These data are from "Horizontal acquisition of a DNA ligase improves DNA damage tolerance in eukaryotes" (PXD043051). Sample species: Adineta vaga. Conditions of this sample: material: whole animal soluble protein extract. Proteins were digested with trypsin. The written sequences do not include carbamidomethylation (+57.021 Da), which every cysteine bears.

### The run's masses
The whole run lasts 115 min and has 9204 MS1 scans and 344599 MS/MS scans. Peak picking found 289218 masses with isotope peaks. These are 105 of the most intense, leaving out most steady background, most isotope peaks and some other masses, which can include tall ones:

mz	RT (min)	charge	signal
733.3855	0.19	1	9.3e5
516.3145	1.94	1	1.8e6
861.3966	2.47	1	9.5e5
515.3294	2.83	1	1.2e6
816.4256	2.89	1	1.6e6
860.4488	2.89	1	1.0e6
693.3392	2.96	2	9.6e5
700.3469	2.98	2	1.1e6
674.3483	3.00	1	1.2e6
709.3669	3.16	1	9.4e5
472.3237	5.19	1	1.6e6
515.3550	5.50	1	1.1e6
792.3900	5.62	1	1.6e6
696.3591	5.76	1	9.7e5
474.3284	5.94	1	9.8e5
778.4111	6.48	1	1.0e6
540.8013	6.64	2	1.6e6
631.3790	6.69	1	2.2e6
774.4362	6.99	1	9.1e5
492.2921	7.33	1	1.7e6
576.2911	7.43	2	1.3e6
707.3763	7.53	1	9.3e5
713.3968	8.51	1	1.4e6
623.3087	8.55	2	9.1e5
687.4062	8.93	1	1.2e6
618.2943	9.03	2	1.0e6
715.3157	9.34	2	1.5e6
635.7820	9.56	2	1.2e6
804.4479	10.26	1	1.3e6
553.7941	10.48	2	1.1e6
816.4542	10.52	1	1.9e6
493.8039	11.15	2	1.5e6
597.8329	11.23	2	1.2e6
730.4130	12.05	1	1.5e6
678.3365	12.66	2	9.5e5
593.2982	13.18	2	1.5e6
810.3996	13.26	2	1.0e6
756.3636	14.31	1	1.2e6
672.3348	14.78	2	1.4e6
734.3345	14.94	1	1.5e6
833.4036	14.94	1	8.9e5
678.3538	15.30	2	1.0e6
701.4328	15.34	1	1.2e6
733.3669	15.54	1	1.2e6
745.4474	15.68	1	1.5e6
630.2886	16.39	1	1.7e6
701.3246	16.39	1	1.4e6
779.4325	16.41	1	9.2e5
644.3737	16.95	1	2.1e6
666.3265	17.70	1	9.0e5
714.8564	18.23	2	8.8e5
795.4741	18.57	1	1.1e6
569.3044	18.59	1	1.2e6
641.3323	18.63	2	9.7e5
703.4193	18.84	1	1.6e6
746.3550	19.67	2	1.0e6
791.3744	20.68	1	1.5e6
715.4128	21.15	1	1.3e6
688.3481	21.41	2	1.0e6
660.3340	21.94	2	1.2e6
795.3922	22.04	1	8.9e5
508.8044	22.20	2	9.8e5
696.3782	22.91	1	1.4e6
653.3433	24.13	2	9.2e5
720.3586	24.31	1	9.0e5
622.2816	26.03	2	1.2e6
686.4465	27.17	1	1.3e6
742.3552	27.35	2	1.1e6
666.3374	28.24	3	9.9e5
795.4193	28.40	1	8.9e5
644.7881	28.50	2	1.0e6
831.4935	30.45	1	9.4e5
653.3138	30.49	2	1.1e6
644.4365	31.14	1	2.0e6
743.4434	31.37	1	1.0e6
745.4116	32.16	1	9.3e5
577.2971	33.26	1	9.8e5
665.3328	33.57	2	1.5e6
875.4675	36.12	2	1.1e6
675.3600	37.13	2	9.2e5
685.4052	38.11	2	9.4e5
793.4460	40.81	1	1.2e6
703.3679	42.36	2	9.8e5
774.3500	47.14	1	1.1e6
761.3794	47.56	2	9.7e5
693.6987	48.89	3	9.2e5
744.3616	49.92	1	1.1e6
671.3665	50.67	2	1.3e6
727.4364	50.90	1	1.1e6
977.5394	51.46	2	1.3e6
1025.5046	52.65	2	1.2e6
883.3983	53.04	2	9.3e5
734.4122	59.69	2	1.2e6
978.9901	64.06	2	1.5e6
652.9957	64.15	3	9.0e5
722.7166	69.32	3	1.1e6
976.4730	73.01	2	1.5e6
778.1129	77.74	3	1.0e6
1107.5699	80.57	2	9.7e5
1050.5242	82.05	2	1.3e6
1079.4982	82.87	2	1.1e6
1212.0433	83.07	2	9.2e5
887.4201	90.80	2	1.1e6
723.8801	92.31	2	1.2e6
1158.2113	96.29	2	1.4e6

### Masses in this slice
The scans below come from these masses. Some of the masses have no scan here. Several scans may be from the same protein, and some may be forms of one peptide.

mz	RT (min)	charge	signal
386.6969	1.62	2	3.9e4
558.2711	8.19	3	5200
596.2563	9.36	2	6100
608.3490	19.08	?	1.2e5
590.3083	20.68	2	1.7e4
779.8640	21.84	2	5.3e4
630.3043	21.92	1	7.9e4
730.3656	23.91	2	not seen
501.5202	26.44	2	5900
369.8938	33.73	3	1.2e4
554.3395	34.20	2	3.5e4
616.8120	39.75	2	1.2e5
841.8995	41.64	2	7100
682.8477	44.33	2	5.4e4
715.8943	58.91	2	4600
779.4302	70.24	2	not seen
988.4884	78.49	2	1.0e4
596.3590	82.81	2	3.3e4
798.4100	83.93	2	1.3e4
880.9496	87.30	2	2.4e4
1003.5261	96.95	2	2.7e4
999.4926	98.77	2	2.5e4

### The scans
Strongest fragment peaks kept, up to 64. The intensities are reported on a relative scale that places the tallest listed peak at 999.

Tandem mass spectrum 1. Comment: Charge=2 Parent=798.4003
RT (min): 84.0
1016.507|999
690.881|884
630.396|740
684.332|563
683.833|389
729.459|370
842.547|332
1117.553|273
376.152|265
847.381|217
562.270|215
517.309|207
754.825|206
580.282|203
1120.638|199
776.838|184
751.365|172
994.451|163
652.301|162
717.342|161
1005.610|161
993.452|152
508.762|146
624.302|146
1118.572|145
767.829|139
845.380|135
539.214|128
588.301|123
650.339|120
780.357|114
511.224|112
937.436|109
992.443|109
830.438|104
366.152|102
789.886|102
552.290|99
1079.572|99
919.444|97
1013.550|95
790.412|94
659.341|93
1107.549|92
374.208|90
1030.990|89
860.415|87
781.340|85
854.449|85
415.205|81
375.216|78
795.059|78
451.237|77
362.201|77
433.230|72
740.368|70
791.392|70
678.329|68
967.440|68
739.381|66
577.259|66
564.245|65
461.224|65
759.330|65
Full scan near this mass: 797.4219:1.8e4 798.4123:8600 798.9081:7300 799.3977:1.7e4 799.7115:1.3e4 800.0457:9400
Possible sequences:
1. MFSLTPEIIEEMR: 0.99
Ions assigned:
1016.507|999 y8
690.881|884 unknown
630.396|740 unknown
684.332|563 unknown
683.833|389 unknown
729.459|370 unknown
842.547|332 unknown
1117.553|273 y9
376.152|265 unknown
847.381|217 unknown
562.270|215 b5-H2O
517.309|207 unknown
754.825|206 unknown
580.282|203 b5
1120.638|199 unknown
776.838|184 unknown
751.365|172 unknown
994.451|163 unknown
652.301|162 unknown
717.342|161 unknown
1005.610|161 unknown
993.452|152 unknown
508.762|146 y8 2+
624.302|146 unknown
1118.572|145 unknown
767.829|139 unknown
845.380|135 unknown
539.214|128 unknown
588.301|123 unknown
650.339|120 y11-H2O 2+
780.357|114 unknown
511.224|112 unknown
937.436|109 unknown
992.443|109 unknown
830.438|104 unknown
366.152|102 b3
789.886|102 parent-NH3 2+
552.290|99 unknown
1079.572|99 unknown
919.444|97 unknown
1013.550|95 unknown
790.412|94 y6
659.341|93 y11 2+
1107.549|92 unknown
374.208|90 unknown
1030.990|89 unknown
860.415|87 unknown
781.340|85 unknown
854.449|85 unknown
415.205|81 unknown
375.216|78 unknown
795.059|78 unknown
451.237|77 unknown
362.201|77 unknown
433.230|72 unknown
740.368|70 unknown
791.392|70 unknown
678.329|68 unknown
967.440|68 unknown
739.381|66 unknown
577.259|66 unknown
564.245|65 y4
461.224|65 b4-H2O
759.330|65 unknown

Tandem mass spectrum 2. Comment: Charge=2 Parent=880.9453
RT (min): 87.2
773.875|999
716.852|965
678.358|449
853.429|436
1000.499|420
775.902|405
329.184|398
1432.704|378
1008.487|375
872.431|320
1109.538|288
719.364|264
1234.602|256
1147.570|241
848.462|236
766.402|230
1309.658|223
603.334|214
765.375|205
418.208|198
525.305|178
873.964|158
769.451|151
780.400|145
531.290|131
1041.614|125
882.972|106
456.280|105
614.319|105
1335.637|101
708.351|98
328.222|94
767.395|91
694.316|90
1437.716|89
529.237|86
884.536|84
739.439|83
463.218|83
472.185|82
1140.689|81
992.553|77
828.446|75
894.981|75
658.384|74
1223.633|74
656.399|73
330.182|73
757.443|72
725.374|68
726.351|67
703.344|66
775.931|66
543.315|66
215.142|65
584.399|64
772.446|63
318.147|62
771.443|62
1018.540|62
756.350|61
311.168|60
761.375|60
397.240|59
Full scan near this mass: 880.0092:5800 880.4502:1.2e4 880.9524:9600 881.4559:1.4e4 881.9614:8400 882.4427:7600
Possible sequences:
1. TLNPTSFFSYDDLIK: 0.99
Ions assigned:
773.875|999 y13 2+
716.852|965 y12 2+
678.358|449 unknown
853.429|436 y7
1000.499|420 y8
775.902|405 unknown
329.184|398 b3
1432.704|378 y12
1008.487|375 unknown
872.431|320 parent-NH3 2+
1109.538|288 unknown
719.364|264 unknown
1234.602|256 y10
1147.570|241 y9
848.462|236 unknown
766.402|230 y6
1309.658|223 unknown
603.334|214 y5
765.375|205 y13-NH3 2+
418.208|198 y7-H2O 2+
525.305|178 unknown
873.964|158 unknown
769.451|151 unknown
780.400|145 unknown
531.290|131 unknown
1041.614|125 unknown
882.972|106 unknown
456.280|105 unknown
614.319|105 b6
1335.637|101 y11
708.351|98 y12-NH3 2+
328.222|94 unknown
767.395|91 unknown
694.316|90 unknown
1437.716|89 unknown
529.237|86 unknown
884.536|84 unknown
739.439|83 unknown
463.218|83 unknown
472.185|82 unknown
1140.689|81 unknown
992.553|77 unknown
828.446|75 unknown
894.981|75 unknown
658.384|74 unknown
1223.633|74 unknown
656.399|73 unknown
330.182|73 unknown
757.443|72 unknown
725.374|68 unknown
726.351|67 unknown
703.344|66 unknown
775.931|66 unknown
543.315|66 unknown
215.142|65 b2
584.399|64 unknown
772.446|63 unknown
318.147|62 unknown
771.443|62 unknown
1018.540|62 unknown
756.350|61 unknown
311.168|60 b3-H2O
761.375|60 b7
397.240|59 unknown

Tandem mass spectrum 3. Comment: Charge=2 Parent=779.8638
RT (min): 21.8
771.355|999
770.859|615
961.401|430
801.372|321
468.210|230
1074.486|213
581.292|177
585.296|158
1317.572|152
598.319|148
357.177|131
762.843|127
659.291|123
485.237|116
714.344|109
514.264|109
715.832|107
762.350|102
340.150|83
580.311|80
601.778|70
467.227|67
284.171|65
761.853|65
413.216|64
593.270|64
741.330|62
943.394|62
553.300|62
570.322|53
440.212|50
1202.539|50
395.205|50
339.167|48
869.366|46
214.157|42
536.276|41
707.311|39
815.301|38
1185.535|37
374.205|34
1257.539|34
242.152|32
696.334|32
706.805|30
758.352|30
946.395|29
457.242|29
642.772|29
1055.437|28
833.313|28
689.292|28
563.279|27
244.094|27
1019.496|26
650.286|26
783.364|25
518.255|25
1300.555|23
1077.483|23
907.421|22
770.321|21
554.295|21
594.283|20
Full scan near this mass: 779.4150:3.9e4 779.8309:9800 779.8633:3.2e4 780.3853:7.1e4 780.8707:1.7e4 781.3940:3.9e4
Possible sequences: unidentified

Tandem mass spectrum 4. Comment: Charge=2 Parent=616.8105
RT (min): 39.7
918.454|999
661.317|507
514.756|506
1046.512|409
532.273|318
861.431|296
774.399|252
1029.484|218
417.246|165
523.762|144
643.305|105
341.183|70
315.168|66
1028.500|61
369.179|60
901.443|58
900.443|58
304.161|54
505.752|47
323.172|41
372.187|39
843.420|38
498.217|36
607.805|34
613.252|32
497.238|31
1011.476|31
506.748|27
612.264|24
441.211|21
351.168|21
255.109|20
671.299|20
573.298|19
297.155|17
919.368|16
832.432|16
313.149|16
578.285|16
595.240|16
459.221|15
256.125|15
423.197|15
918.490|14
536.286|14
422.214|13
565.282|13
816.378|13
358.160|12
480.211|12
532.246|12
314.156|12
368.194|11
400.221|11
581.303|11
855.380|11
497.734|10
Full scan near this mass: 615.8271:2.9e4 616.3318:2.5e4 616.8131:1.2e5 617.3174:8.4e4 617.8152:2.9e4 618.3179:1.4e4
Possible sequences:
1. KADSGLEDIER: 0.70
2. none of these: 0.30
Ions assigned:
918.454|999 y8
661.317|507 y5
514.756|506 unknown
1046.512|409 unknown
532.273|318 y4
861.431|296 unknown
774.399|252 y6
1029.484|218 unknown
417.246|165 y3
523.762|144 unknown
643.305|105 y5-H2O
341.183|70 unknown
315.168|66 b3
1028.500|61 unknown
369.179|60 unknown
901.443|58 y8-H2O iso1
900.443|58 y8-H2O
304.161|54 y2
505.752|47 unknown
323.172|41 unknown
372.187|39 unknown
843.420|38 unknown
498.217|36 unknown
607.805|34 parent-H2O 2+
613.252|32 unknown
497.238|31 unknown
1011.476|31 unknown
506.748|27 unknown
612.264|24 unknown
441.211|21 b5-H2O
351.168|21 unknown
255.109|20 unknown
671.299|20 unknown
573.298|19 unknown
297.155|17 b3-H2O
919.368|16 unknown
832.432|16 unknown
313.149|16 unknown
578.285|16 unknown
595.240|16 unknown
459.221|15 b5
256.125|15 unknown
423.197|15 unknown
918.490|14 unknown
536.286|14 unknown
422.214|13 unknown
565.282|13 unknown
816.378|13 b8
358.160|12 int LED
480.211|12 unknown
532.246|12 unknown
314.156|12 unknown
368.194|11 unknown
400.221|11 y3-NH3
581.303|11 unknown
855.380|11 unknown
497.734|10 unknown

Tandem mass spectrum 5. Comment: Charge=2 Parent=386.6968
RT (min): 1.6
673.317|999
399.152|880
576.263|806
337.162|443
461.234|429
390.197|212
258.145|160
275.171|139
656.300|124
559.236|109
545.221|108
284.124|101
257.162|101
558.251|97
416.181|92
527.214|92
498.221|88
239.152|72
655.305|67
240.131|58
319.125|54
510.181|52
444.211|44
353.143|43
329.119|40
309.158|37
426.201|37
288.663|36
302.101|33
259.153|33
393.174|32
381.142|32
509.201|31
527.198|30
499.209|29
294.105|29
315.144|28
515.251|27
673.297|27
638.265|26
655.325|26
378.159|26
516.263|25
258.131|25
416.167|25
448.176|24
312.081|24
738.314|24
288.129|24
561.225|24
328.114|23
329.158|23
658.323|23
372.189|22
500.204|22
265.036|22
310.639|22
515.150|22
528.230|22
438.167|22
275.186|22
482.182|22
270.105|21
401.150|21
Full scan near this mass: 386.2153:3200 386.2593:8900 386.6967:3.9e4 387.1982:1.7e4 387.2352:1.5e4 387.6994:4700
Possible sequences:
1. VPDADQK: 0.99
Ions assigned:
673.317|999 y6
399.152|880 int PDAD
576.263|806 y5
337.162|443 y6 2+
461.234|429 y4
390.197|212 y3
258.145|160 y2-NH3
275.171|139 y2
656.300|124 unknown
559.236|109 y5-NH3
545.221|108 unknown
284.124|101 int PDA
257.162|101 y2-H2O
558.251|97 y5-H2O
416.181|92 unknown
527.214|92 int PDADQ
498.221|88 b5
239.152|72 unknown
655.305|67 y6-H2O
240.131|58 unknown
319.125|54 unknown
510.181|52 unknown
444.211|44 y4-NH3
353.143|43 unknown
329.119|40 unknown
309.158|37 unknown
426.201|37 unknown
288.663|36 unknown
302.101|33 int DAD
259.153|33 unknown
393.174|32 unknown
381.142|32 unknown
509.201|31 unknown
527.198|30 unknown
499.209|29 unknown
294.105|29 unknown
315.144|28 unknown
515.251|27 unknown
673.297|27 unknown
638.265|26 unknown
655.325|26 unknown
378.159|26 unknown
516.263|25 unknown
258.131|25 unknown
416.167|25 unknown
448.176|24 unknown
312.081|24 unknown
738.314|24 unknown
288.129|24 unknown
561.225|24 unknown
328.114|23 unknown
329.158|23 unknown
658.323|23 unknown
372.189|22 y3-H2O
500.204|22 unknown
265.036|22 unknown
310.639|22 unknown
515.150|22 unknown
528.230|22 unknown
438.167|22 unknown
275.186|22 unknown
482.182|22 unknown
270.105|21 unknown
401.150|21 unknown

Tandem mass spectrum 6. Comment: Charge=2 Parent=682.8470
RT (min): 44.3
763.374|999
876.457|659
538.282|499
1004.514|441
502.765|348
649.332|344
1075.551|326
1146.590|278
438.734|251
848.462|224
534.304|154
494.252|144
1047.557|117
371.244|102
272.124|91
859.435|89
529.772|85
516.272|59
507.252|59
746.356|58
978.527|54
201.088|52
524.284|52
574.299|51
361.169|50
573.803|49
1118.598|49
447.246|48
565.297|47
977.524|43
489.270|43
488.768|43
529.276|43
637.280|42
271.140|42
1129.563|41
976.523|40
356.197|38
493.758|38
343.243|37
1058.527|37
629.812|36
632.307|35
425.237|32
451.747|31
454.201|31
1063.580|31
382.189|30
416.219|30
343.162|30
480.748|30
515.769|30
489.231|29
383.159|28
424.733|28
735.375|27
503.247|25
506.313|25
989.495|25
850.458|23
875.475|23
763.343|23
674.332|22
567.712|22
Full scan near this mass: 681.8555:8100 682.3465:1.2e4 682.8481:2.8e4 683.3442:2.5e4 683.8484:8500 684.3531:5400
Possible sequences:
1. RTIYDNLQAAEA: 0.99
Ions assigned:
763.374|999 b6
876.457|659 b7
538.282|499 b9 2+
1004.514|441 b8
502.765|348 b8 2+
649.332|344 b5
1075.551|326 b9
1146.590|278 b10
438.734|251 b7 2+
848.462|224 a7
534.304|154 b4
494.252|144 b8-NH3 2+
1047.557|117 a9
371.244|102 b3
272.124|91 y3-H2O
859.435|89 b7-NH3
529.772|85 b9-NH3 2+
516.272|59 unknown
507.252|59 unknown
746.356|58 b6-NH3
978.527|54 unknown
201.088|52 y2-H2O
524.284|52 unknown
574.299|51 unknown
361.169|50 y4
573.803|49 b10 2+
1118.598|49 a10
447.246|48 unknown
565.297|47 unknown
977.524|43 a8 iso1
489.270|43 unknown
488.768|43 unknown
529.276|43 b9-H2O 2+
637.280|42 unknown
271.140|42 int QAA
1129.563|41 b10-NH3
976.523|40 a8
356.197|38 unknown
493.758|38 b8-H2O 2+
343.243|37 a3
1058.527|37 b9-NH3
629.812|36 b11-NH3 2+
632.307|35 b5-NH3
425.237|32 unknown
451.747|31 unknown
454.201|31 unknown
1063.580|31 unknown
382.189|30 b6 2+
416.219|30 unknown
343.162|30 y4-H2O
480.748|30 unknown
515.769|30 unknown
489.231|29 y5
383.159|28 unknown
424.733|28 unknown
735.375|27 a6
503.247|25 unknown
506.313|25 unknown
989.495|25 unknown
850.458|23 unknown
875.475|23 unknown
763.343|23 unknown
674.332|22 parent-NH3 2+
567.712|22 unknown

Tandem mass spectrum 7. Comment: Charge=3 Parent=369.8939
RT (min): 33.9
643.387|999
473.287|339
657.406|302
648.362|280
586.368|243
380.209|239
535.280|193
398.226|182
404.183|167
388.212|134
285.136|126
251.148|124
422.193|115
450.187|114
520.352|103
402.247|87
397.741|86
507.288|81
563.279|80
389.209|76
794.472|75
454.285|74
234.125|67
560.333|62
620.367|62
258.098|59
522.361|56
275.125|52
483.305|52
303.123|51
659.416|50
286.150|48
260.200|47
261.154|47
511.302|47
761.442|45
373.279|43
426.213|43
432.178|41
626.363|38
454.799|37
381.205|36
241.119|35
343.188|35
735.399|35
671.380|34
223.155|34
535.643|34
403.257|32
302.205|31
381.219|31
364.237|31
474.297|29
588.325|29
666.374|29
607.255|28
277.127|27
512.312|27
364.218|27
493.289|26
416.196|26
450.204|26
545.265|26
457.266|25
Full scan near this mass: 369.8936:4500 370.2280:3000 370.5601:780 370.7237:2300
Possible sequences:
1. TVLHHFLIK: 0.90
Ions assigned:
643.387|999 unknown
473.287|339 unknown
657.406|302 y5
648.362|280 unknown
586.368|243 unknown
380.209|239 unknown
535.280|193 unknown
398.226|182 unknown
404.183|167 unknown
388.212|134 unknown
285.136|126 unknown
251.148|124 unknown
422.193|115 unknown
450.187|114 unknown
520.352|103 y4
402.247|87 unknown
397.741|86 y6 2+
507.288|81 unknown
563.279|80 unknown
389.209|76 unknown
794.472|75 y6
454.285|74 y7 2+
234.125|67 unknown
560.333|62 a5
620.367|62 unknown
258.098|59 unknown
522.361|56 unknown
275.125|52 unknown
483.305|52 unknown
303.123|51 unknown
659.416|50 unknown
286.150|48 unknown
260.200|47 y2
261.154|47 unknown
511.302|47 unknown
761.442|45 unknown
373.279|43 y3
426.213|43 unknown
432.178|41 unknown
626.363|38 unknown
454.799|37 unknown
381.205|36 unknown
241.119|35 unknown
343.188|35 unknown
735.399|35 b6
671.380|34 unknown
223.155|34 unknown
535.643|34 unknown
403.257|32 unknown
302.205|31 unknown
381.219|31 unknown
364.237|31 unknown
474.297|29 unknown
588.325|29 b5
666.374|29 unknown
607.255|28 unknown
277.127|27 unknown
512.312|27 unknown
364.218|27 parent-NH3 3+
493.289|26 unknown
416.196|26 unknown
450.204|26 unknown
545.265|26 unknown
457.266|25 unknown

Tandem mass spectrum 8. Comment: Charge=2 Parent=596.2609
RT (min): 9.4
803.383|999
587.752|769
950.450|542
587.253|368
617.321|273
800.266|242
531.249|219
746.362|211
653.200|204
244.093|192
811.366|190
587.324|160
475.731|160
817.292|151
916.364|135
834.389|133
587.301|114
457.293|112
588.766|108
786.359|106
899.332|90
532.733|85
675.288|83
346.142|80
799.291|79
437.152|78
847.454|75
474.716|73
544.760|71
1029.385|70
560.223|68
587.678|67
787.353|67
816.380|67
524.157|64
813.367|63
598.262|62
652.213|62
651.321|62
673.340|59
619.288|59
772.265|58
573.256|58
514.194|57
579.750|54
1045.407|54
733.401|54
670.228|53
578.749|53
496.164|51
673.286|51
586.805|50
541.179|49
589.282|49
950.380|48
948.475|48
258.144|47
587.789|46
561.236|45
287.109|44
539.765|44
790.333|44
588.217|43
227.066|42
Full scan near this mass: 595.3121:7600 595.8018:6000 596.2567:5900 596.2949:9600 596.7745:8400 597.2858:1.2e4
Possible sequences:
1. QDHCEFVEK: 0.99
Ions assigned:
803.383|999 unknown
587.752|769 parent-NH3 2+
950.450|542 unknown
587.253|368 parent-H2O 2+
617.321|273 unknown
800.266|242 b6-NH3
531.249|219 unknown
746.362|211 unknown
653.200|204 b5-NH3
244.093|192 b2
811.366|190 y6
587.324|160 unknown
475.731|160 unknown
817.292|151 b6
916.364|135 b7
834.389|133 unknown
587.301|114 unknown
457.293|112 unknown
588.766|108 unknown
786.359|106 unknown
899.332|90 b7-NH3
532.733|85 unknown
675.288|83 unknown
346.142|80 unknown
799.291|79 b6-H2O
437.152|78 int CEF
847.454|75 unknown
474.716|73 y7 2+
544.760|71 unknown
1029.385|70 unknown
560.223|68 unknown
587.678|67 unknown
787.353|67 unknown
816.380|67 unknown
524.157|64 b4-NH3
813.367|63 unknown
598.262|62 unknown
652.213|62 b5-H2O
651.321|62 unknown
673.340|59 unknown
619.288|59 unknown
772.265|58 unknown
573.256|58 unknown
514.194|57 unknown
579.750|54 unknown
1045.407|54 b8
733.401|54 unknown
670.228|53 b5
578.749|53 unknown
496.164|51 unknown
673.286|51 unknown
586.805|50 unknown
541.179|49 b4
589.282|49 unknown
950.380|48 unknown
948.475|48 unknown
258.144|47 y2-H2O
587.789|46 unknown
561.236|45 unknown
287.109|44 unknown
539.765|44 unknown
790.333|44 unknown
588.217|43 unknown
227.066|42 b2-NH3

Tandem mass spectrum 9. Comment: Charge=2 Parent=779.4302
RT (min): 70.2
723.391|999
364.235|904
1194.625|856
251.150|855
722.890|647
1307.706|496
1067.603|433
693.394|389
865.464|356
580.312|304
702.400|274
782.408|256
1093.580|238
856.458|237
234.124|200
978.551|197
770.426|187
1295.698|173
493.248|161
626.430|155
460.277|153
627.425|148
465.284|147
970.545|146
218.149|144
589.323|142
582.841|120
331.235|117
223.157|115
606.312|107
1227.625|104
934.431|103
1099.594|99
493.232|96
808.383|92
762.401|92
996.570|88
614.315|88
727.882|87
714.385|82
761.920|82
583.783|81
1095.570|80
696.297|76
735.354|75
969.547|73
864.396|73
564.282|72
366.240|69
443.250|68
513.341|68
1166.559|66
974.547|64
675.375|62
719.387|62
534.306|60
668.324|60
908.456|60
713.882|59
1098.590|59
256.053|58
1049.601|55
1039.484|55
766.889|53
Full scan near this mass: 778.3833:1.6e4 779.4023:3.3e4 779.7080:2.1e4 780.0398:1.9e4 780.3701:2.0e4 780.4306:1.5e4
Possible sequences:
1. LHITDIYLEELAK: 0.99
Ions assigned:
723.391|999 y12 2+ iso1
364.235|904 b3
1194.625|856 y10
251.150|855 b2
722.890|647 y12 2+
1307.706|496 y11
1067.603|433 unknown
693.394|389 b6
865.464|356 y7
580.312|304 b5
702.400|274 y6
782.408|256 unknown
1093.580|238 y9
856.458|237 b7
234.124|200 unknown
978.551|197 y8
770.426|187 parent-H2O 2+
1295.698|173 unknown
493.248|161 unknown
626.430|155 unknown
460.277|153 y4
627.425|148 unknown
465.284|147 b4
970.545|146 unknown
218.149|144 y2
589.323|142 y5
582.841|120 unknown
331.235|117 y3
223.157|115 a2
606.312|107 unknown
1227.625|104 b10
934.431|103 unknown
1099.594|99 unknown
493.232|96 int TDIY
808.383|92 unknown
762.401|92 unknown
996.570|88 unknown
614.315|88 b10 2+
727.882|87 unknown
714.385|82 y12-NH3 2+
761.920|82 unknown
583.783|81 unknown
1095.570|80 unknown
696.297|76 unknown
735.354|75 unknown
969.547|73 b8
864.396|73 unknown
564.282|72 unknown
366.240|69 unknown
443.250|68 y4-NH3
513.341|68 unknown
1166.559|66 unknown
974.547|64 unknown
675.375|62 b6-H2O
719.387|62 unknown
534.306|60 unknown
668.324|60 unknown
908.456|60 unknown
713.882|59 y12-H2O 2+
1098.590|59 b9
256.053|58 unknown
1049.601|55 unknown
1039.484|55 unknown
766.889|53 unknown

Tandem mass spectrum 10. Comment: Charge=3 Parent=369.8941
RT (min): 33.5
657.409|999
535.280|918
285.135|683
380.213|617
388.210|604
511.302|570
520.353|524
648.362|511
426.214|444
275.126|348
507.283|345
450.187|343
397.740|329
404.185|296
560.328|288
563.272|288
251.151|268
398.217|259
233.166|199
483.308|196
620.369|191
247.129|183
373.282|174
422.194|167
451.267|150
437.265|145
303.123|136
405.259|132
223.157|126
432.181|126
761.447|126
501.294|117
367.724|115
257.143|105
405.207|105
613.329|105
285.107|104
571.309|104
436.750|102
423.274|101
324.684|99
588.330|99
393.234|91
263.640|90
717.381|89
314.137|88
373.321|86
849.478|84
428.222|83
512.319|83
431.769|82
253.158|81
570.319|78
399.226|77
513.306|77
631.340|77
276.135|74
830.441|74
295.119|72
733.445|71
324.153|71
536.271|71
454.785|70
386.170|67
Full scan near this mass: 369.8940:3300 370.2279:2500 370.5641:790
Same precursor as scan 7 and at about the same time. The peaks in common include scan 7's b5, y3, y4, y5 and y6 2+.
Possible sequences:
1. TVLHHFLIK: 0.95
Ions assigned:
657.409|999 y5
535.280|918 unknown
285.135|683 unknown
380.213|617 unknown
388.210|604 unknown
511.302|570 unknown
520.353|524 y4
648.362|511 unknown
426.214|444 unknown
275.126|348 unknown
507.283|345 unknown
450.187|343 unknown
397.740|329 y6 2+
404.185|296 unknown
560.328|288 unknown
563.272|288 unknown
251.151|268 unknown
398.217|259 unknown
233.166|199 unknown
483.308|196 unknown
620.369|191 unknown
247.129|183 unknown
373.282|174 y3
422.194|167 unknown
451.267|150 b4
437.265|145 unknown
303.123|136 unknown
405.259|132 unknown
223.157|126 unknown
432.181|126 unknown
761.447|126 unknown
501.294|117 unknown
367.724|115 unknown
257.143|105 unknown
405.207|105 unknown
613.329|105 unknown
285.107|104 unknown
571.309|104 unknown
436.750|102 unknown
423.274|101 a4
324.684|99 unknown
588.330|99 b5
393.234|91 unknown
263.640|90 unknown
717.381|89 b6-H2O
314.137|88 unknown
373.321|86 unknown
849.478|84 unknown
428.222|83 unknown
512.319|83 unknown
431.769|82 unknown
253.158|81 unknown
570.319|78 b5-H2O
399.226|77 unknown
513.306|77 unknown
631.340|77 unknown
276.135|74 unknown
830.441|74 unknown
295.119|72 unknown
733.445|71 unknown
324.153|71 unknown
536.271|71 unknown
454.785|70 unknown
386.170|67 unknown

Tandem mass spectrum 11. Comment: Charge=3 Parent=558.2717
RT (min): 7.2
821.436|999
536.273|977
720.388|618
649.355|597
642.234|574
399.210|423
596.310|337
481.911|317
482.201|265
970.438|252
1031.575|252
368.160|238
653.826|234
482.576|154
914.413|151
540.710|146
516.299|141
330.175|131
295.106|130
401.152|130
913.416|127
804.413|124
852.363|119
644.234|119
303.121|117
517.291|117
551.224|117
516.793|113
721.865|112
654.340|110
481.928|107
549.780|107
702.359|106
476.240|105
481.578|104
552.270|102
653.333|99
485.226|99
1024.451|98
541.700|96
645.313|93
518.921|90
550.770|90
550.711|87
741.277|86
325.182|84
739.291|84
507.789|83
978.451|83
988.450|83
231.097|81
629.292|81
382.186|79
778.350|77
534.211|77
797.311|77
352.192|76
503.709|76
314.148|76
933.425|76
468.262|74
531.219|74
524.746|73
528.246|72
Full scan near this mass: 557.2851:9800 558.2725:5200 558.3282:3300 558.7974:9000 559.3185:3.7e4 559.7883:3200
Possible sequences:
1. TEHNCPITALHHSR: 0.99
Ions assigned:
821.436|999 y7
536.273|977 y4
720.388|618 y6
649.355|597 y5
642.234|574 b5
399.210|423 y3
596.310|337 y10 2+
481.911|317 unknown
482.201|265 b4
970.438|252 unknown
1031.575|252 y9
368.160|238 b3
653.826|234 unknown
482.576|154 unknown
914.413|151 unknown
540.710|146 unknown
516.299|141 y9 2+
330.175|131 unknown
295.106|130 unknown
401.152|130 unknown
913.416|127 unknown
804.413|124 y7-NH3
852.363|119 b7
644.234|119 unknown
303.121|117 unknown
517.291|117 unknown
551.224|117 unknown
516.793|113 unknown
721.865|112 y12 2+
654.340|110 unknown
481.928|107 unknown
549.780|107 unknown
702.359|106 unknown
476.240|105 unknown
481.578|104 y12 3+
552.270|102 parent-H2O 3+
653.333|99 y11 2+
485.226|99 unknown
1024.451|98 b9
541.700|96 unknown
645.313|93 unknown
518.921|90 unknown
550.770|90 unknown
550.711|87 unknown
741.277|86 unknown
325.182|84 y5 2+
739.291|84 b6
507.789|83 unknown
978.451|83 unknown
988.450|83 unknown
231.097|81 b2
629.292|81 b11-NH3 2+
382.186|79 y3-NH3
778.350|77 unknown
534.211|77 unknown
797.311|77 unknown
352.192|76 y6-NH3 2+
503.709|76 unknown
314.148|76 unknown
933.425|76 unknown
468.262|74 unknown
531.219|74 unknown
524.746|73 unknown
528.246|72 unknown

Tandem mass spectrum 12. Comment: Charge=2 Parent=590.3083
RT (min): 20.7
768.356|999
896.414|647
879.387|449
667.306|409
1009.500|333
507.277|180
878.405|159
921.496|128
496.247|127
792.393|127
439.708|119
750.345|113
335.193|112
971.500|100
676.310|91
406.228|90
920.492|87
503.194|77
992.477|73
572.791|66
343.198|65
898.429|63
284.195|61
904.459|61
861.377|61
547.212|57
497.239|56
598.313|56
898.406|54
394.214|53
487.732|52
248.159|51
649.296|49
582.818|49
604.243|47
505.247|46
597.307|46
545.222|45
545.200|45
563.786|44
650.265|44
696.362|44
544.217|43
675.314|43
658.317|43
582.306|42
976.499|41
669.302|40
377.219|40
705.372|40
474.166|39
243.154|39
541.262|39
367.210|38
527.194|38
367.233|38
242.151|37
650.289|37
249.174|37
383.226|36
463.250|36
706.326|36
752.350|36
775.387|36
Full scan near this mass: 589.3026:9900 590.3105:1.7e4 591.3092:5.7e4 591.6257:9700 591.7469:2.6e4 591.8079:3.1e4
Possible sequences:
1. GILQTCTASTK: 0.99
Ions assigned:
768.356|999 y7
896.414|647 y8
879.387|449 y8-NH3
667.306|409 y6
1009.500|333 y9
507.277|180 y5
878.405|159 y8-H2O
921.496|128 unknown
496.247|127 y9-H2O 2+
792.393|127 unknown
439.708|119 y8-H2O 2+
750.345|113 y7-H2O
335.193|112 y3
971.500|100 unknown
676.310|91 unknown
406.228|90 y4
920.492|87 unknown
503.194|77 unknown
992.477|73 y9-NH3
572.791|66 unknown
343.198|65 int LQT
898.429|63 unknown
284.195|61 b3
904.459|61 unknown
861.377|61 unknown
547.212|57 unknown
497.239|56 unknown
598.313|56 unknown
898.406|54 unknown
394.214|53 unknown
487.732|52 unknown
248.159|51 y2
649.296|49 y6-H2O
582.818|49 unknown
604.243|47 unknown
505.247|46 y9 2+
597.307|46 unknown
545.222|45 unknown
545.200|45 unknown
563.786|44 unknown
650.265|44 unknown
696.362|44 unknown
544.217|43 unknown
675.314|43 unknown
658.317|43 unknown
582.306|42 unknown
976.499|41 unknown
669.302|40 unknown
377.219|40 unknown
705.372|40 unknown
474.166|39 unknown
243.154|39 unknown
541.262|39 unknown
367.210|38 unknown
527.194|38 unknown
367.233|38 unknown
242.151|37 int LQ
650.289|37 y6-NH3
249.174|37 unknown
383.226|36 unknown
463.250|36 unknown
706.326|36 unknown
752.350|36 unknown
775.387|36 unknown

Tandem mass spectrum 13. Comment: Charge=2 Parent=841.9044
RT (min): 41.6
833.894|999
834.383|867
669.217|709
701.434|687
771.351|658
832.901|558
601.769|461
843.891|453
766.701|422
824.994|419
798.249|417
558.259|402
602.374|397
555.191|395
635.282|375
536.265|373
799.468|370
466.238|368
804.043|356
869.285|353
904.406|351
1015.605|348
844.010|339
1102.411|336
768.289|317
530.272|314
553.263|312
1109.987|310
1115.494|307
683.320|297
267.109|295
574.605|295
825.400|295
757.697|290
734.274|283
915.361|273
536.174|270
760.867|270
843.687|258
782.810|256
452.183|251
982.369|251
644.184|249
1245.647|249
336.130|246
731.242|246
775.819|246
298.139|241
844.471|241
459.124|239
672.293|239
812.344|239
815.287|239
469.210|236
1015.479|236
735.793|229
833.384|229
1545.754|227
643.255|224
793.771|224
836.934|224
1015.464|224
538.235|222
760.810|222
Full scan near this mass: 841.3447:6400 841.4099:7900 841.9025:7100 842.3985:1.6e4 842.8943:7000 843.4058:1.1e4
Possible sequences:
1. HEDGDDEAIVVQSIR: 0.90
Ions assigned:
833.894|999 unknown
834.383|867 unknown
669.217|709 b6
701.434|687 y6
771.351|658 unknown
832.901|558 parent-H2O 2+
601.769|461 unknown
843.891|453 unknown
766.701|422 unknown
824.994|419 unknown
798.249|417 b7
558.259|402 unknown
602.374|397 unknown
555.191|395 unknown
635.282|375 unknown
536.265|373 unknown
799.468|370 unknown
466.238|368 unknown
804.043|356 unknown
869.285|353 b8
904.406|351 unknown
1015.605|348 unknown
844.010|339 unknown
1102.411|336 unknown
768.289|317 unknown
530.272|314 unknown
553.263|312 unknown
1109.987|310 unknown
1115.494|307 unknown
683.320|297 unknown
267.109|295 b2
574.605|295 unknown
825.400|295 unknown
757.697|290 unknown
734.274|283 unknown
915.361|273 unknown
536.174|270 b5-H2O
760.867|270 unknown
843.687|258 unknown
782.810|256 unknown
452.183|251 unknown
982.369|251 b9
644.184|249 unknown
1245.647|249 unknown
336.130|246 unknown
731.242|246 unknown
775.819|246 unknown
298.139|241 unknown
844.471|241 unknown
459.124|239 unknown
672.293|239 unknown
812.344|239 unknown
815.287|239 unknown
469.210|236 unknown
1015.479|236 unknown
735.793|229 unknown
833.384|229 parent-NH3 2+
1545.754|227 y14
643.255|224 unknown
793.771|224 unknown
836.934|224 unknown
1015.464|224 unknown
538.235|222 unknown
760.810|222 unknown

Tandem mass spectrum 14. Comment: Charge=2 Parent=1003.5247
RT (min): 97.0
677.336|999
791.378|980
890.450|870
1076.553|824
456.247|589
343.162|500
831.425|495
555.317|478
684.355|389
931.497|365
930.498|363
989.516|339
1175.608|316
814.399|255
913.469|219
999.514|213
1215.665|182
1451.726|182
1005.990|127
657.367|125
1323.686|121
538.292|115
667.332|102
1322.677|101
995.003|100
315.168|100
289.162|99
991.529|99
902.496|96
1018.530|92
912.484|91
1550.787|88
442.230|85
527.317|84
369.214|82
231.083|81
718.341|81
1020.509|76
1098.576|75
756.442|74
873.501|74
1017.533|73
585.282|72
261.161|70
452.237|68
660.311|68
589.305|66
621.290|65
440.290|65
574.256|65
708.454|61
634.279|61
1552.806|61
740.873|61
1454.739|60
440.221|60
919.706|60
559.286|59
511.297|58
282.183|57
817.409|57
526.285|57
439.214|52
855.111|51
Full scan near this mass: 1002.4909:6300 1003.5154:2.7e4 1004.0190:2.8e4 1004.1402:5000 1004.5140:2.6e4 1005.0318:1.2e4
Possible sequences:
1. DNLLVEFVSVVNPKYNR: 0.70
2. none of these: 0.30
Ions assigned:
677.336|999 unknown
791.378|980 unknown
890.450|870 unknown
1076.553|824 unknown
456.247|589 b4
343.162|500 b3
831.425|495 b7
555.317|478 b5
684.355|389 b6
931.497|365 b8 iso1
930.498|363 b8
989.516|339 unknown
1175.608|316 unknown
814.399|255 b7-NH3
913.469|219 b8-NH3
999.514|213 b9-H2O
1215.665|182 b11
1451.726|182 unknown
1005.990|127 unknown
657.367|125 unknown
1323.686|121 unknown
538.292|115 b5-NH3
667.332|102 b6-NH3
1322.677|101 unknown
995.003|100 unknown
315.168|100 a3
289.162|99 y2
991.529|99 unknown
902.496|96 a8
1018.530|92 b9 iso1
912.484|91 b8-H2O
1550.787|88 unknown
442.230|85 unknown
527.317|84 a5
369.214|82 unknown
231.083|81 unknown
718.341|81 unknown
1020.509|76 unknown
1098.576|75 b10-H2O
756.442|74 unknown
873.501|74 unknown
1017.533|73 b9
585.282|72 unknown
261.161|70 unknown
452.237|68 unknown
660.311|68 unknown
589.305|66 unknown
621.290|65 unknown
440.290|65 int NLLV
574.256|65 unknown
708.454|61 unknown
634.279|61 unknown
1552.806|61 unknown
740.873|61 unknown
1454.739|60 unknown
440.221|60 unknown
919.706|60 unknown
559.286|59 unknown
511.297|58 unknown
282.183|57 unknown
817.409|57 unknown
526.285|57 unknown
439.214|52 unknown
855.111|51 unknown

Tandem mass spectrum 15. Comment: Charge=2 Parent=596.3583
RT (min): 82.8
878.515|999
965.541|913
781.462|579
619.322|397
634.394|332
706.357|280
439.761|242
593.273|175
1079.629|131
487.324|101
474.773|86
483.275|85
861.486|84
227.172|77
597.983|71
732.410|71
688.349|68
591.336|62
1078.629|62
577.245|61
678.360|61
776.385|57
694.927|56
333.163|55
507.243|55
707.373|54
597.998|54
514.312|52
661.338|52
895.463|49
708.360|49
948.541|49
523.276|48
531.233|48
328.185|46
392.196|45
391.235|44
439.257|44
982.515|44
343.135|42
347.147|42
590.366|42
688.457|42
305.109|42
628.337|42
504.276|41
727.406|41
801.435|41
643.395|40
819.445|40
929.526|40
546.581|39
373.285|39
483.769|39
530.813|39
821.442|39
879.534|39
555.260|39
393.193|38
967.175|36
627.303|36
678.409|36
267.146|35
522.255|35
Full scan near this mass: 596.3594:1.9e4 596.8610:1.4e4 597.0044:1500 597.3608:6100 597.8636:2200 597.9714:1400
Possible sequences:
1. LLSPFFNIIK: 0.99
Ions assigned:
878.515|999 y7
965.541|913 y8
781.462|579 y6
619.322|397 int PFFNI
634.394|332 y5
706.357|280 unknown
439.761|242 y7 2+
593.273|175 unknown
1079.629|131 unknown
487.324|101 y4
474.773|86 unknown
483.275|85 y8 2+
861.486|84 y7-NH3
227.172|77 b2
597.983|71 unknown
732.410|71 int PFFNII
688.349|68 unknown
591.336|62 unknown
1078.629|62 y9
577.245|61 unknown
678.360|61 unknown
776.385|57 unknown
694.927|56 unknown
333.163|55 unknown
507.243|55 unknown
707.373|54 unknown
597.998|54 unknown
514.312|52 unknown
661.338|52 unknown
895.463|49 unknown
708.360|49 unknown
948.541|49 unknown
523.276|48 unknown
531.233|48 unknown
328.185|46 unknown
392.196|45 int PFF
391.235|44 y6 2+
439.257|44 unknown
982.515|44 unknown
343.135|42 unknown
347.147|42 unknown
590.366|42 unknown
688.457|42 unknown
305.109|42 unknown
628.337|42 unknown
504.276|41 unknown
727.406|41 unknown
801.435|41 b7-H2O
643.395|40 unknown
819.445|40 b7
929.526|40 unknown
546.581|39 unknown
373.285|39 y3
483.769|39 unknown
530.813|39 y9-H2O 2+
821.442|39 unknown
879.534|39 unknown
555.260|39 unknown
393.193|38 unknown
967.175|36 unknown
627.303|36 unknown
678.409|36 unknown
267.146|35 unknown
522.255|35 unknown

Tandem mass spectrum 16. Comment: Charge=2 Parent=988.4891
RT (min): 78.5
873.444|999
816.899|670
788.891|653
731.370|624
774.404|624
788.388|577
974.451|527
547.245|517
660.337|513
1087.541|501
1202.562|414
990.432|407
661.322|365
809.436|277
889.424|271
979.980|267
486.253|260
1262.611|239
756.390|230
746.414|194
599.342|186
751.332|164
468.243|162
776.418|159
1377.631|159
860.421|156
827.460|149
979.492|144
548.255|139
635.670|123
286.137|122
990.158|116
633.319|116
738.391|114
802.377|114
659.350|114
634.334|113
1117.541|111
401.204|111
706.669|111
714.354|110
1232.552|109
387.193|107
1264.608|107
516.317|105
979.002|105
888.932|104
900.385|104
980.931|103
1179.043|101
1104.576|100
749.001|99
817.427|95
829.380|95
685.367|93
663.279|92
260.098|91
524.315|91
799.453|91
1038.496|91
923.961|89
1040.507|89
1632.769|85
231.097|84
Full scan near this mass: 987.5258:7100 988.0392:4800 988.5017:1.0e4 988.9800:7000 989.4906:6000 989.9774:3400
Possible sequences:
1. TELGPYLDLDQALDEQR: 0.99
Ions assigned:
873.444|999 y15 2+
816.899|670 y14 2+
788.891|653 y13 2+ iso1
731.370|624 y6
774.404|624 b7
788.388|577 y13 2+
974.451|527 y8
547.245|517 y4
660.337|513 y5
1087.541|501 y9
1202.562|414 y10
990.432|407 unknown
661.322|365 b6
809.436|277 unknown
889.424|271 b8
979.980|267 parent-NH3 2+
486.253|260 unknown
1262.611|239 unknown
756.390|230 b7-H2O
746.414|194 a7
599.342|186 unknown
751.332|164 unknown
468.243|162 unknown
776.418|159 unknown
1377.631|159 unknown
860.421|156 unknown
827.460|149 unknown
979.492|144 parent-H2O 2+
548.255|139 unknown
635.670|123 unknown
286.137|122 unknown
990.158|116 unknown
633.319|116 unknown
738.391|114 unknown
802.377|114 unknown
659.350|114 unknown
634.334|113 unknown
1117.541|111 b10
401.204|111 b4
706.669|111 unknown
714.354|110 y6-NH3
1232.552|109 unknown
387.193|107 unknown
1264.608|107 unknown
516.317|105 unknown
979.002|105 unknown
888.932|104 unknown
900.385|104 unknown
980.931|103 unknown
1179.043|101 unknown
1104.576|100 unknown
749.001|99 unknown
817.427|95 unknown
829.380|95 unknown
685.367|93 unknown
663.279|92 unknown
260.098|91 unknown
524.315|91 unknown
799.453|91 unknown
1038.496|91 unknown
923.961|89 unknown
1040.507|89 unknown
1632.769|85 y14
231.097|84 b2

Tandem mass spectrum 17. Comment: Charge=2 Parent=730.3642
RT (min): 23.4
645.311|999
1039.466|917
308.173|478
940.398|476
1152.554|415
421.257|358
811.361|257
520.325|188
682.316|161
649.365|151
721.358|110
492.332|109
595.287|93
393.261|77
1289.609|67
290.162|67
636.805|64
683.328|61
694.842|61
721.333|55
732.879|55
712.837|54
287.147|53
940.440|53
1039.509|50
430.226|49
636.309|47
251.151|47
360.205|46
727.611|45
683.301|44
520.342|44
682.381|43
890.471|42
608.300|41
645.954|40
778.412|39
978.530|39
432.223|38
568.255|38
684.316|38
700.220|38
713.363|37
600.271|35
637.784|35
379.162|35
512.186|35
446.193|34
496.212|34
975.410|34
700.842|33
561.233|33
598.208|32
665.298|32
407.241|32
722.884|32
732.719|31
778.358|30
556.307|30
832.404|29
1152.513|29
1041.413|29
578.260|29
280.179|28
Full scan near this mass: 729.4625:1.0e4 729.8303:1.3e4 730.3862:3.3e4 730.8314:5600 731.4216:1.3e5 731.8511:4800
Possible sequences:
1. AVHIVEESYQER: 0.99
Ions assigned:
645.311|999 y10 2+
1039.466|917 y8
308.173|478 b3
940.398|476 y7
1152.554|415 y9
421.257|358 b4
811.361|257 y6
520.325|188 b5
682.316|161 y5
649.365|151 b6
721.358|110 parent-H2O 2+
492.332|109 a5
595.287|93 y4
393.261|77 a4
1289.609|67 y10
290.162|67 b3-H2O
636.805|64 y10-NH3 2+
683.328|61 unknown
694.842|61 y11 2+
721.333|55 unknown
732.879|55 unknown
712.837|54 unknown
287.147|53 unknown
940.440|53 unknown
1039.509|50 unknown
430.226|49 unknown
636.309|47 y10-H2O 2+
251.151|47 int HI
360.205|46 unknown
727.611|45 unknown
683.301|44 unknown
520.342|44 unknown
682.381|43 unknown
890.471|42 unknown
608.300|41 unknown
645.954|40 unknown
778.412|39 b7
978.530|39 unknown
432.223|38 y3
568.255|38 unknown
684.316|38 unknown
700.220|38 unknown
713.363|37 unknown
600.271|35 unknown
637.784|35 unknown
379.162|35 int SYQ
512.186|35 unknown
446.193|34 unknown
496.212|34 unknown
975.410|34 unknown
700.842|33 unknown
561.233|33 unknown
598.208|32 unknown
665.298|32 y5-NH3
407.241|32 unknown
722.884|32 unknown
732.719|31 unknown
778.358|30 unknown
556.307|30 unknown
832.404|29 unknown
1152.513|29 unknown
1041.413|29 unknown
578.260|29 y4-NH3
280.179|28 a3

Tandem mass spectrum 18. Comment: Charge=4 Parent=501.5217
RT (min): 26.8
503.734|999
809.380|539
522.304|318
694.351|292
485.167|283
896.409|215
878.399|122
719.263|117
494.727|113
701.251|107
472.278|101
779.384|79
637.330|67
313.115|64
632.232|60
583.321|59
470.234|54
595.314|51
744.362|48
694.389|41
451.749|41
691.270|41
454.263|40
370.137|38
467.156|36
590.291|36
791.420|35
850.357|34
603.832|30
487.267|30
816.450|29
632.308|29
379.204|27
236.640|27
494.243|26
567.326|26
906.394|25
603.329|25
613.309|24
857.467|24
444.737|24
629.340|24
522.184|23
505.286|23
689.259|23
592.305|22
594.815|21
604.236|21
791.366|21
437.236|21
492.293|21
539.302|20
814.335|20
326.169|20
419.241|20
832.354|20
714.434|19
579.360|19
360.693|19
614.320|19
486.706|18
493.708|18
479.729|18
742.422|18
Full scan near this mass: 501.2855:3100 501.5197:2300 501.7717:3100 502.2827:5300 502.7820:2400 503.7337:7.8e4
Possible sequences: no reliable match

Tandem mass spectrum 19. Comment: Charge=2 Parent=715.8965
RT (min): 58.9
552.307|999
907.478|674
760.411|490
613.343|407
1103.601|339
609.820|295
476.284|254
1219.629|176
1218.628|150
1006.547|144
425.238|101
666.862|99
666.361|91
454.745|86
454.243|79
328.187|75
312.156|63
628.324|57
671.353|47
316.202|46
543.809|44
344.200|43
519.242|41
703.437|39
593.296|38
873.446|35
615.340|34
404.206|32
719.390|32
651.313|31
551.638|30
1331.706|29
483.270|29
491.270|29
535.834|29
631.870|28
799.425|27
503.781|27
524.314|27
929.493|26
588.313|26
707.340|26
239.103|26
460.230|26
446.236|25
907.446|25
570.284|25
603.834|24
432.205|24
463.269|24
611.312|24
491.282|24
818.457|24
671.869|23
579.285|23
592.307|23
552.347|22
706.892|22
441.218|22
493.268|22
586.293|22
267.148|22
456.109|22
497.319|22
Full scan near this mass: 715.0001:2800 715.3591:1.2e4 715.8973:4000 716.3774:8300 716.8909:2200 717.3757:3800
Possible sequences:
1. VLDPVFFHSTLR: 0.99
Ions assigned:
552.307|999 y9 2+
907.478|674 y7
760.411|490 y6
613.343|407 y5
1103.601|339 y9
609.820|295 y10 2+
476.284|254 y4
1219.629|176 y10 iso1
1218.628|150 y10
1006.547|144 y8
425.238|101 b4
666.862|99 y11 2+ iso1
666.361|91 y11 2+
454.745|86 y7 2+ iso1
454.243|79 y7 2+
328.187|75 b3
312.156|63 int DPV
628.324|57 int PVFFH
671.353|47 unknown
316.202|46 unknown
543.809|44 unknown
344.200|43 int PVF
519.242|41 unknown
703.437|39 unknown
593.296|38 unknown
873.446|35 unknown
615.340|34 unknown
404.206|32 unknown
719.390|32 unknown
651.313|31 unknown
551.638|30 unknown
1331.706|29 y11
483.270|29 unknown
491.270|29 int PVFF
535.834|29 unknown
631.870|28 unknown
799.425|27 unknown
503.781|27 y8 2+
524.314|27 b5
929.493|26 unknown
588.313|26 unknown
707.340|26 unknown
239.103|26 unknown
460.230|26 unknown
446.236|25 unknown
907.446|25 unknown
570.284|25 unknown
603.834|24 unknown
432.205|24 int FFH
463.269|24 unknown
611.312|24 unknown
491.282|24 unknown
818.457|24 b7
671.869|23 unknown
579.285|23 unknown
592.307|23 unknown
552.347|22 unknown
706.892|22 parent-H2O 2+
441.218|22 unknown
493.268|22 unknown
586.293|22 unknown
267.148|22 unknown
456.109|22 unknown
497.319|22 unknown

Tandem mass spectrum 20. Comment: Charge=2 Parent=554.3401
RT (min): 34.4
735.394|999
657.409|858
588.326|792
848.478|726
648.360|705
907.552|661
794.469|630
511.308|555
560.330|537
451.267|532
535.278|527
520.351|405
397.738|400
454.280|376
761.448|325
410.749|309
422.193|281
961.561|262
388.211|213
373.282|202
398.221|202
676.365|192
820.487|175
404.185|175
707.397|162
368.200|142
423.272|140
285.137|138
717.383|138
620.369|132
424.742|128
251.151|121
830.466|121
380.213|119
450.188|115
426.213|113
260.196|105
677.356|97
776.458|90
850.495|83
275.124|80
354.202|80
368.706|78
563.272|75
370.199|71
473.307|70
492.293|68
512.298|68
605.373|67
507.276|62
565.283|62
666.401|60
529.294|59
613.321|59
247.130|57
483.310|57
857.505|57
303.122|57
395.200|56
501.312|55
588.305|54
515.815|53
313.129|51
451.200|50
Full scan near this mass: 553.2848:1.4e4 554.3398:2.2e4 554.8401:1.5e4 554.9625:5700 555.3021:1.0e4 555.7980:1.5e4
The same neutral mass as scan 10, at another charge. Recurring here: that scan's b4, b5, y3, y4, y5 and y6 2+.
Possible sequences:
1. TVLHHFLIK: 0.99
Ions assigned:
735.394|999 b6
657.409|858 y5
588.326|792 b5
848.478|726 b7
648.360|705 unknown
907.552|661 y7
794.469|630 y6
511.308|555 unknown
560.330|537 a5
451.267|532 b4
535.278|527 int LHHF
520.351|405 y4
397.738|400 y6 2+
454.280|376 y7 2+
761.448|325 unknown
410.749|309 unknown
422.193|281 int HHF
961.561|262 b8
388.211|213 int LHH
373.282|202 y3
398.221|202 int HFL
676.365|192 unknown
820.487|175 a7
404.185|175 unknown
707.397|162 a6
368.200|142 b6 2+
423.272|140 a4
285.137|138 int HF
717.383|138 b6-H2O
620.369|132 unknown
424.742|128 b7 2+
251.151|121 int LH
830.466|121 b7-H2O
380.213|119 unknown
450.188|115 unknown
426.213|113 unknown
260.196|105 y2
677.356|97 unknown
776.458|90 unknown
850.495|83 unknown
275.124|80 int HH
354.202|80 unknown
368.706|78 unknown
563.272|75 unknown
370.199|71 unknown
473.307|70 unknown
492.293|68 unknown
512.298|68 unknown
605.373|67 unknown
507.276|62 unknown
565.283|62 unknown
666.401|60 unknown
529.294|59 unknown
613.321|59 unknown
247.130|57 int HH-CO
483.310|57 unknown
857.505|57 unknown
303.122|57 unknown
395.200|56 unknown
501.312|55 unknown
588.305|54 unknown
515.815|53 unknown
313.129|51 unknown
451.200|50 unknown

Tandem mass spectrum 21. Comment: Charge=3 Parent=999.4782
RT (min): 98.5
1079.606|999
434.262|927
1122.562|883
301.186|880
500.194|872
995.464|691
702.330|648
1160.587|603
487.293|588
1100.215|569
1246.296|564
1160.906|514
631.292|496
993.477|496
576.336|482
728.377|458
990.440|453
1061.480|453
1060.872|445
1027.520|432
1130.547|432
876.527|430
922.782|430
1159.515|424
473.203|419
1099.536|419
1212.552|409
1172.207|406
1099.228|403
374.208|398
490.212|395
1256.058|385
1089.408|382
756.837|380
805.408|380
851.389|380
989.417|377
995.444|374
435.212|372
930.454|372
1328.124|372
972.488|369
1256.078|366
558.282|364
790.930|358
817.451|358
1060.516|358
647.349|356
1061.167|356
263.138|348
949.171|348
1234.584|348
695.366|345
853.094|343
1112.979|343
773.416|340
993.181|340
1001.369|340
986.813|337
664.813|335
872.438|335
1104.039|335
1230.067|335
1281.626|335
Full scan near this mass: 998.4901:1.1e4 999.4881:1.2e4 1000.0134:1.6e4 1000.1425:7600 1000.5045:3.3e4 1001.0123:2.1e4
Possible sequences: unassigned

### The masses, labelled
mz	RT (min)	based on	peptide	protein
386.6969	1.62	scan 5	VPDADQK	Uncharacterized protein (A0A815H965)
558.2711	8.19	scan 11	TEHNCPITALHHSR	F-box domain-containing protein (A0A815IHW8)
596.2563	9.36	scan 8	QDHCEFVEK	F-box domain-containing protein (A0A815IHW8)
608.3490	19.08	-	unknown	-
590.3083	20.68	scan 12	GILQTCTASTK	F-box domain-containing protein (A0A815IHW8)
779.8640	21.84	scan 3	unknown	-
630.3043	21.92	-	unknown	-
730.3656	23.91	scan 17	AVHIVEESYQER	Uncharacterized protein (A0A813WXF0)
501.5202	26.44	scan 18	unknown	-
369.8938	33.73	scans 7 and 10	TVLHHFLIK	Uncharacterized protein (A0A815H965)
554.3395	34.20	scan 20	TVLHHFLIK	Uncharacterized protein (A0A815H965)
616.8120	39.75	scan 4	KADSGLEDIER (uncertain)	-
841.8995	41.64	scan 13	HEDGDDEAIVVQSIR	FH1/FH2 domain-containing protein 3 (A0A813WHS2)
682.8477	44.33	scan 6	RTIYDNLQAAEA	Uncharacterized protein (A0A815H965)
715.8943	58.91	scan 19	VLDPVFFHSTLR	Uncharacterized protein (A0A813WXF0)
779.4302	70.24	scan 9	LHITDIYLEELAK	Uncharacterized protein (A0A815HYE7)
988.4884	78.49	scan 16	TELGPYLDLDQALDEQR	FH1/FH2 domain-containing protein 3 (A0A813WHS2)
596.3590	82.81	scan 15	LLSPFFNIIK	a variant or close relative of Uncharacterized protein (A0A815HYE7)
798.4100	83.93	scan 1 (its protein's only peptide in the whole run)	MFSLTPEIIEEMR	Serine protease HTRA2, mitochondrial (A0A814WSP0) (rests on one peptide)
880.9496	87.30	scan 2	TLNPTSFFSYDDLIK	Uncharacterized protein (A0A815HYE7)
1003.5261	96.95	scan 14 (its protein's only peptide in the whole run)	DNLLVEFVSVVNPKYNR (uncertain)	EGF-like domain-containing protein (A0A814ILZ3), if the peptide is right (rests on one peptide)
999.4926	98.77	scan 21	unknown	-

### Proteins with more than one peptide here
- Scans 2, 9 and 15: 3 peptides of Uncharacterized protein (BJG266_LOCUS35449, A0A815HYE7, Adineta steineri) or of its close relatives.
- Scans 5, 6, 7, 10 and 20: 3 peptides of Uncharacterized protein (EDS130_LOCUS14559, A0A815H965, Adineta ricciae). These scans cover residues 81-87, 127-135 and 167-178 of its 178 residues.
- Scans 8, 11 and 12: 3 peptides of F-box domain-containing protein (XAT740_LOCUS32287, A0A815IHW8, Adineta ricciae). These scans cover residues 333-341 and 344-368 of its 427 residues.
- Scans 13 and 16: 2 peptides of FH1/FH2 domain-containing protein 3 (EDS130_LOCUS7565, A0A813WHS2, Adineta ricciae). These scans cover residues 94-110 and 350-364 of its 1435 residues.
- Scans 17 and 19: 2 peptides of Uncharacterized protein (EDS130_LOCUS7768, A0A813WXF0, Adineta ricciae). These scans cover residues 153-164 and 198-209 of its 318 residues.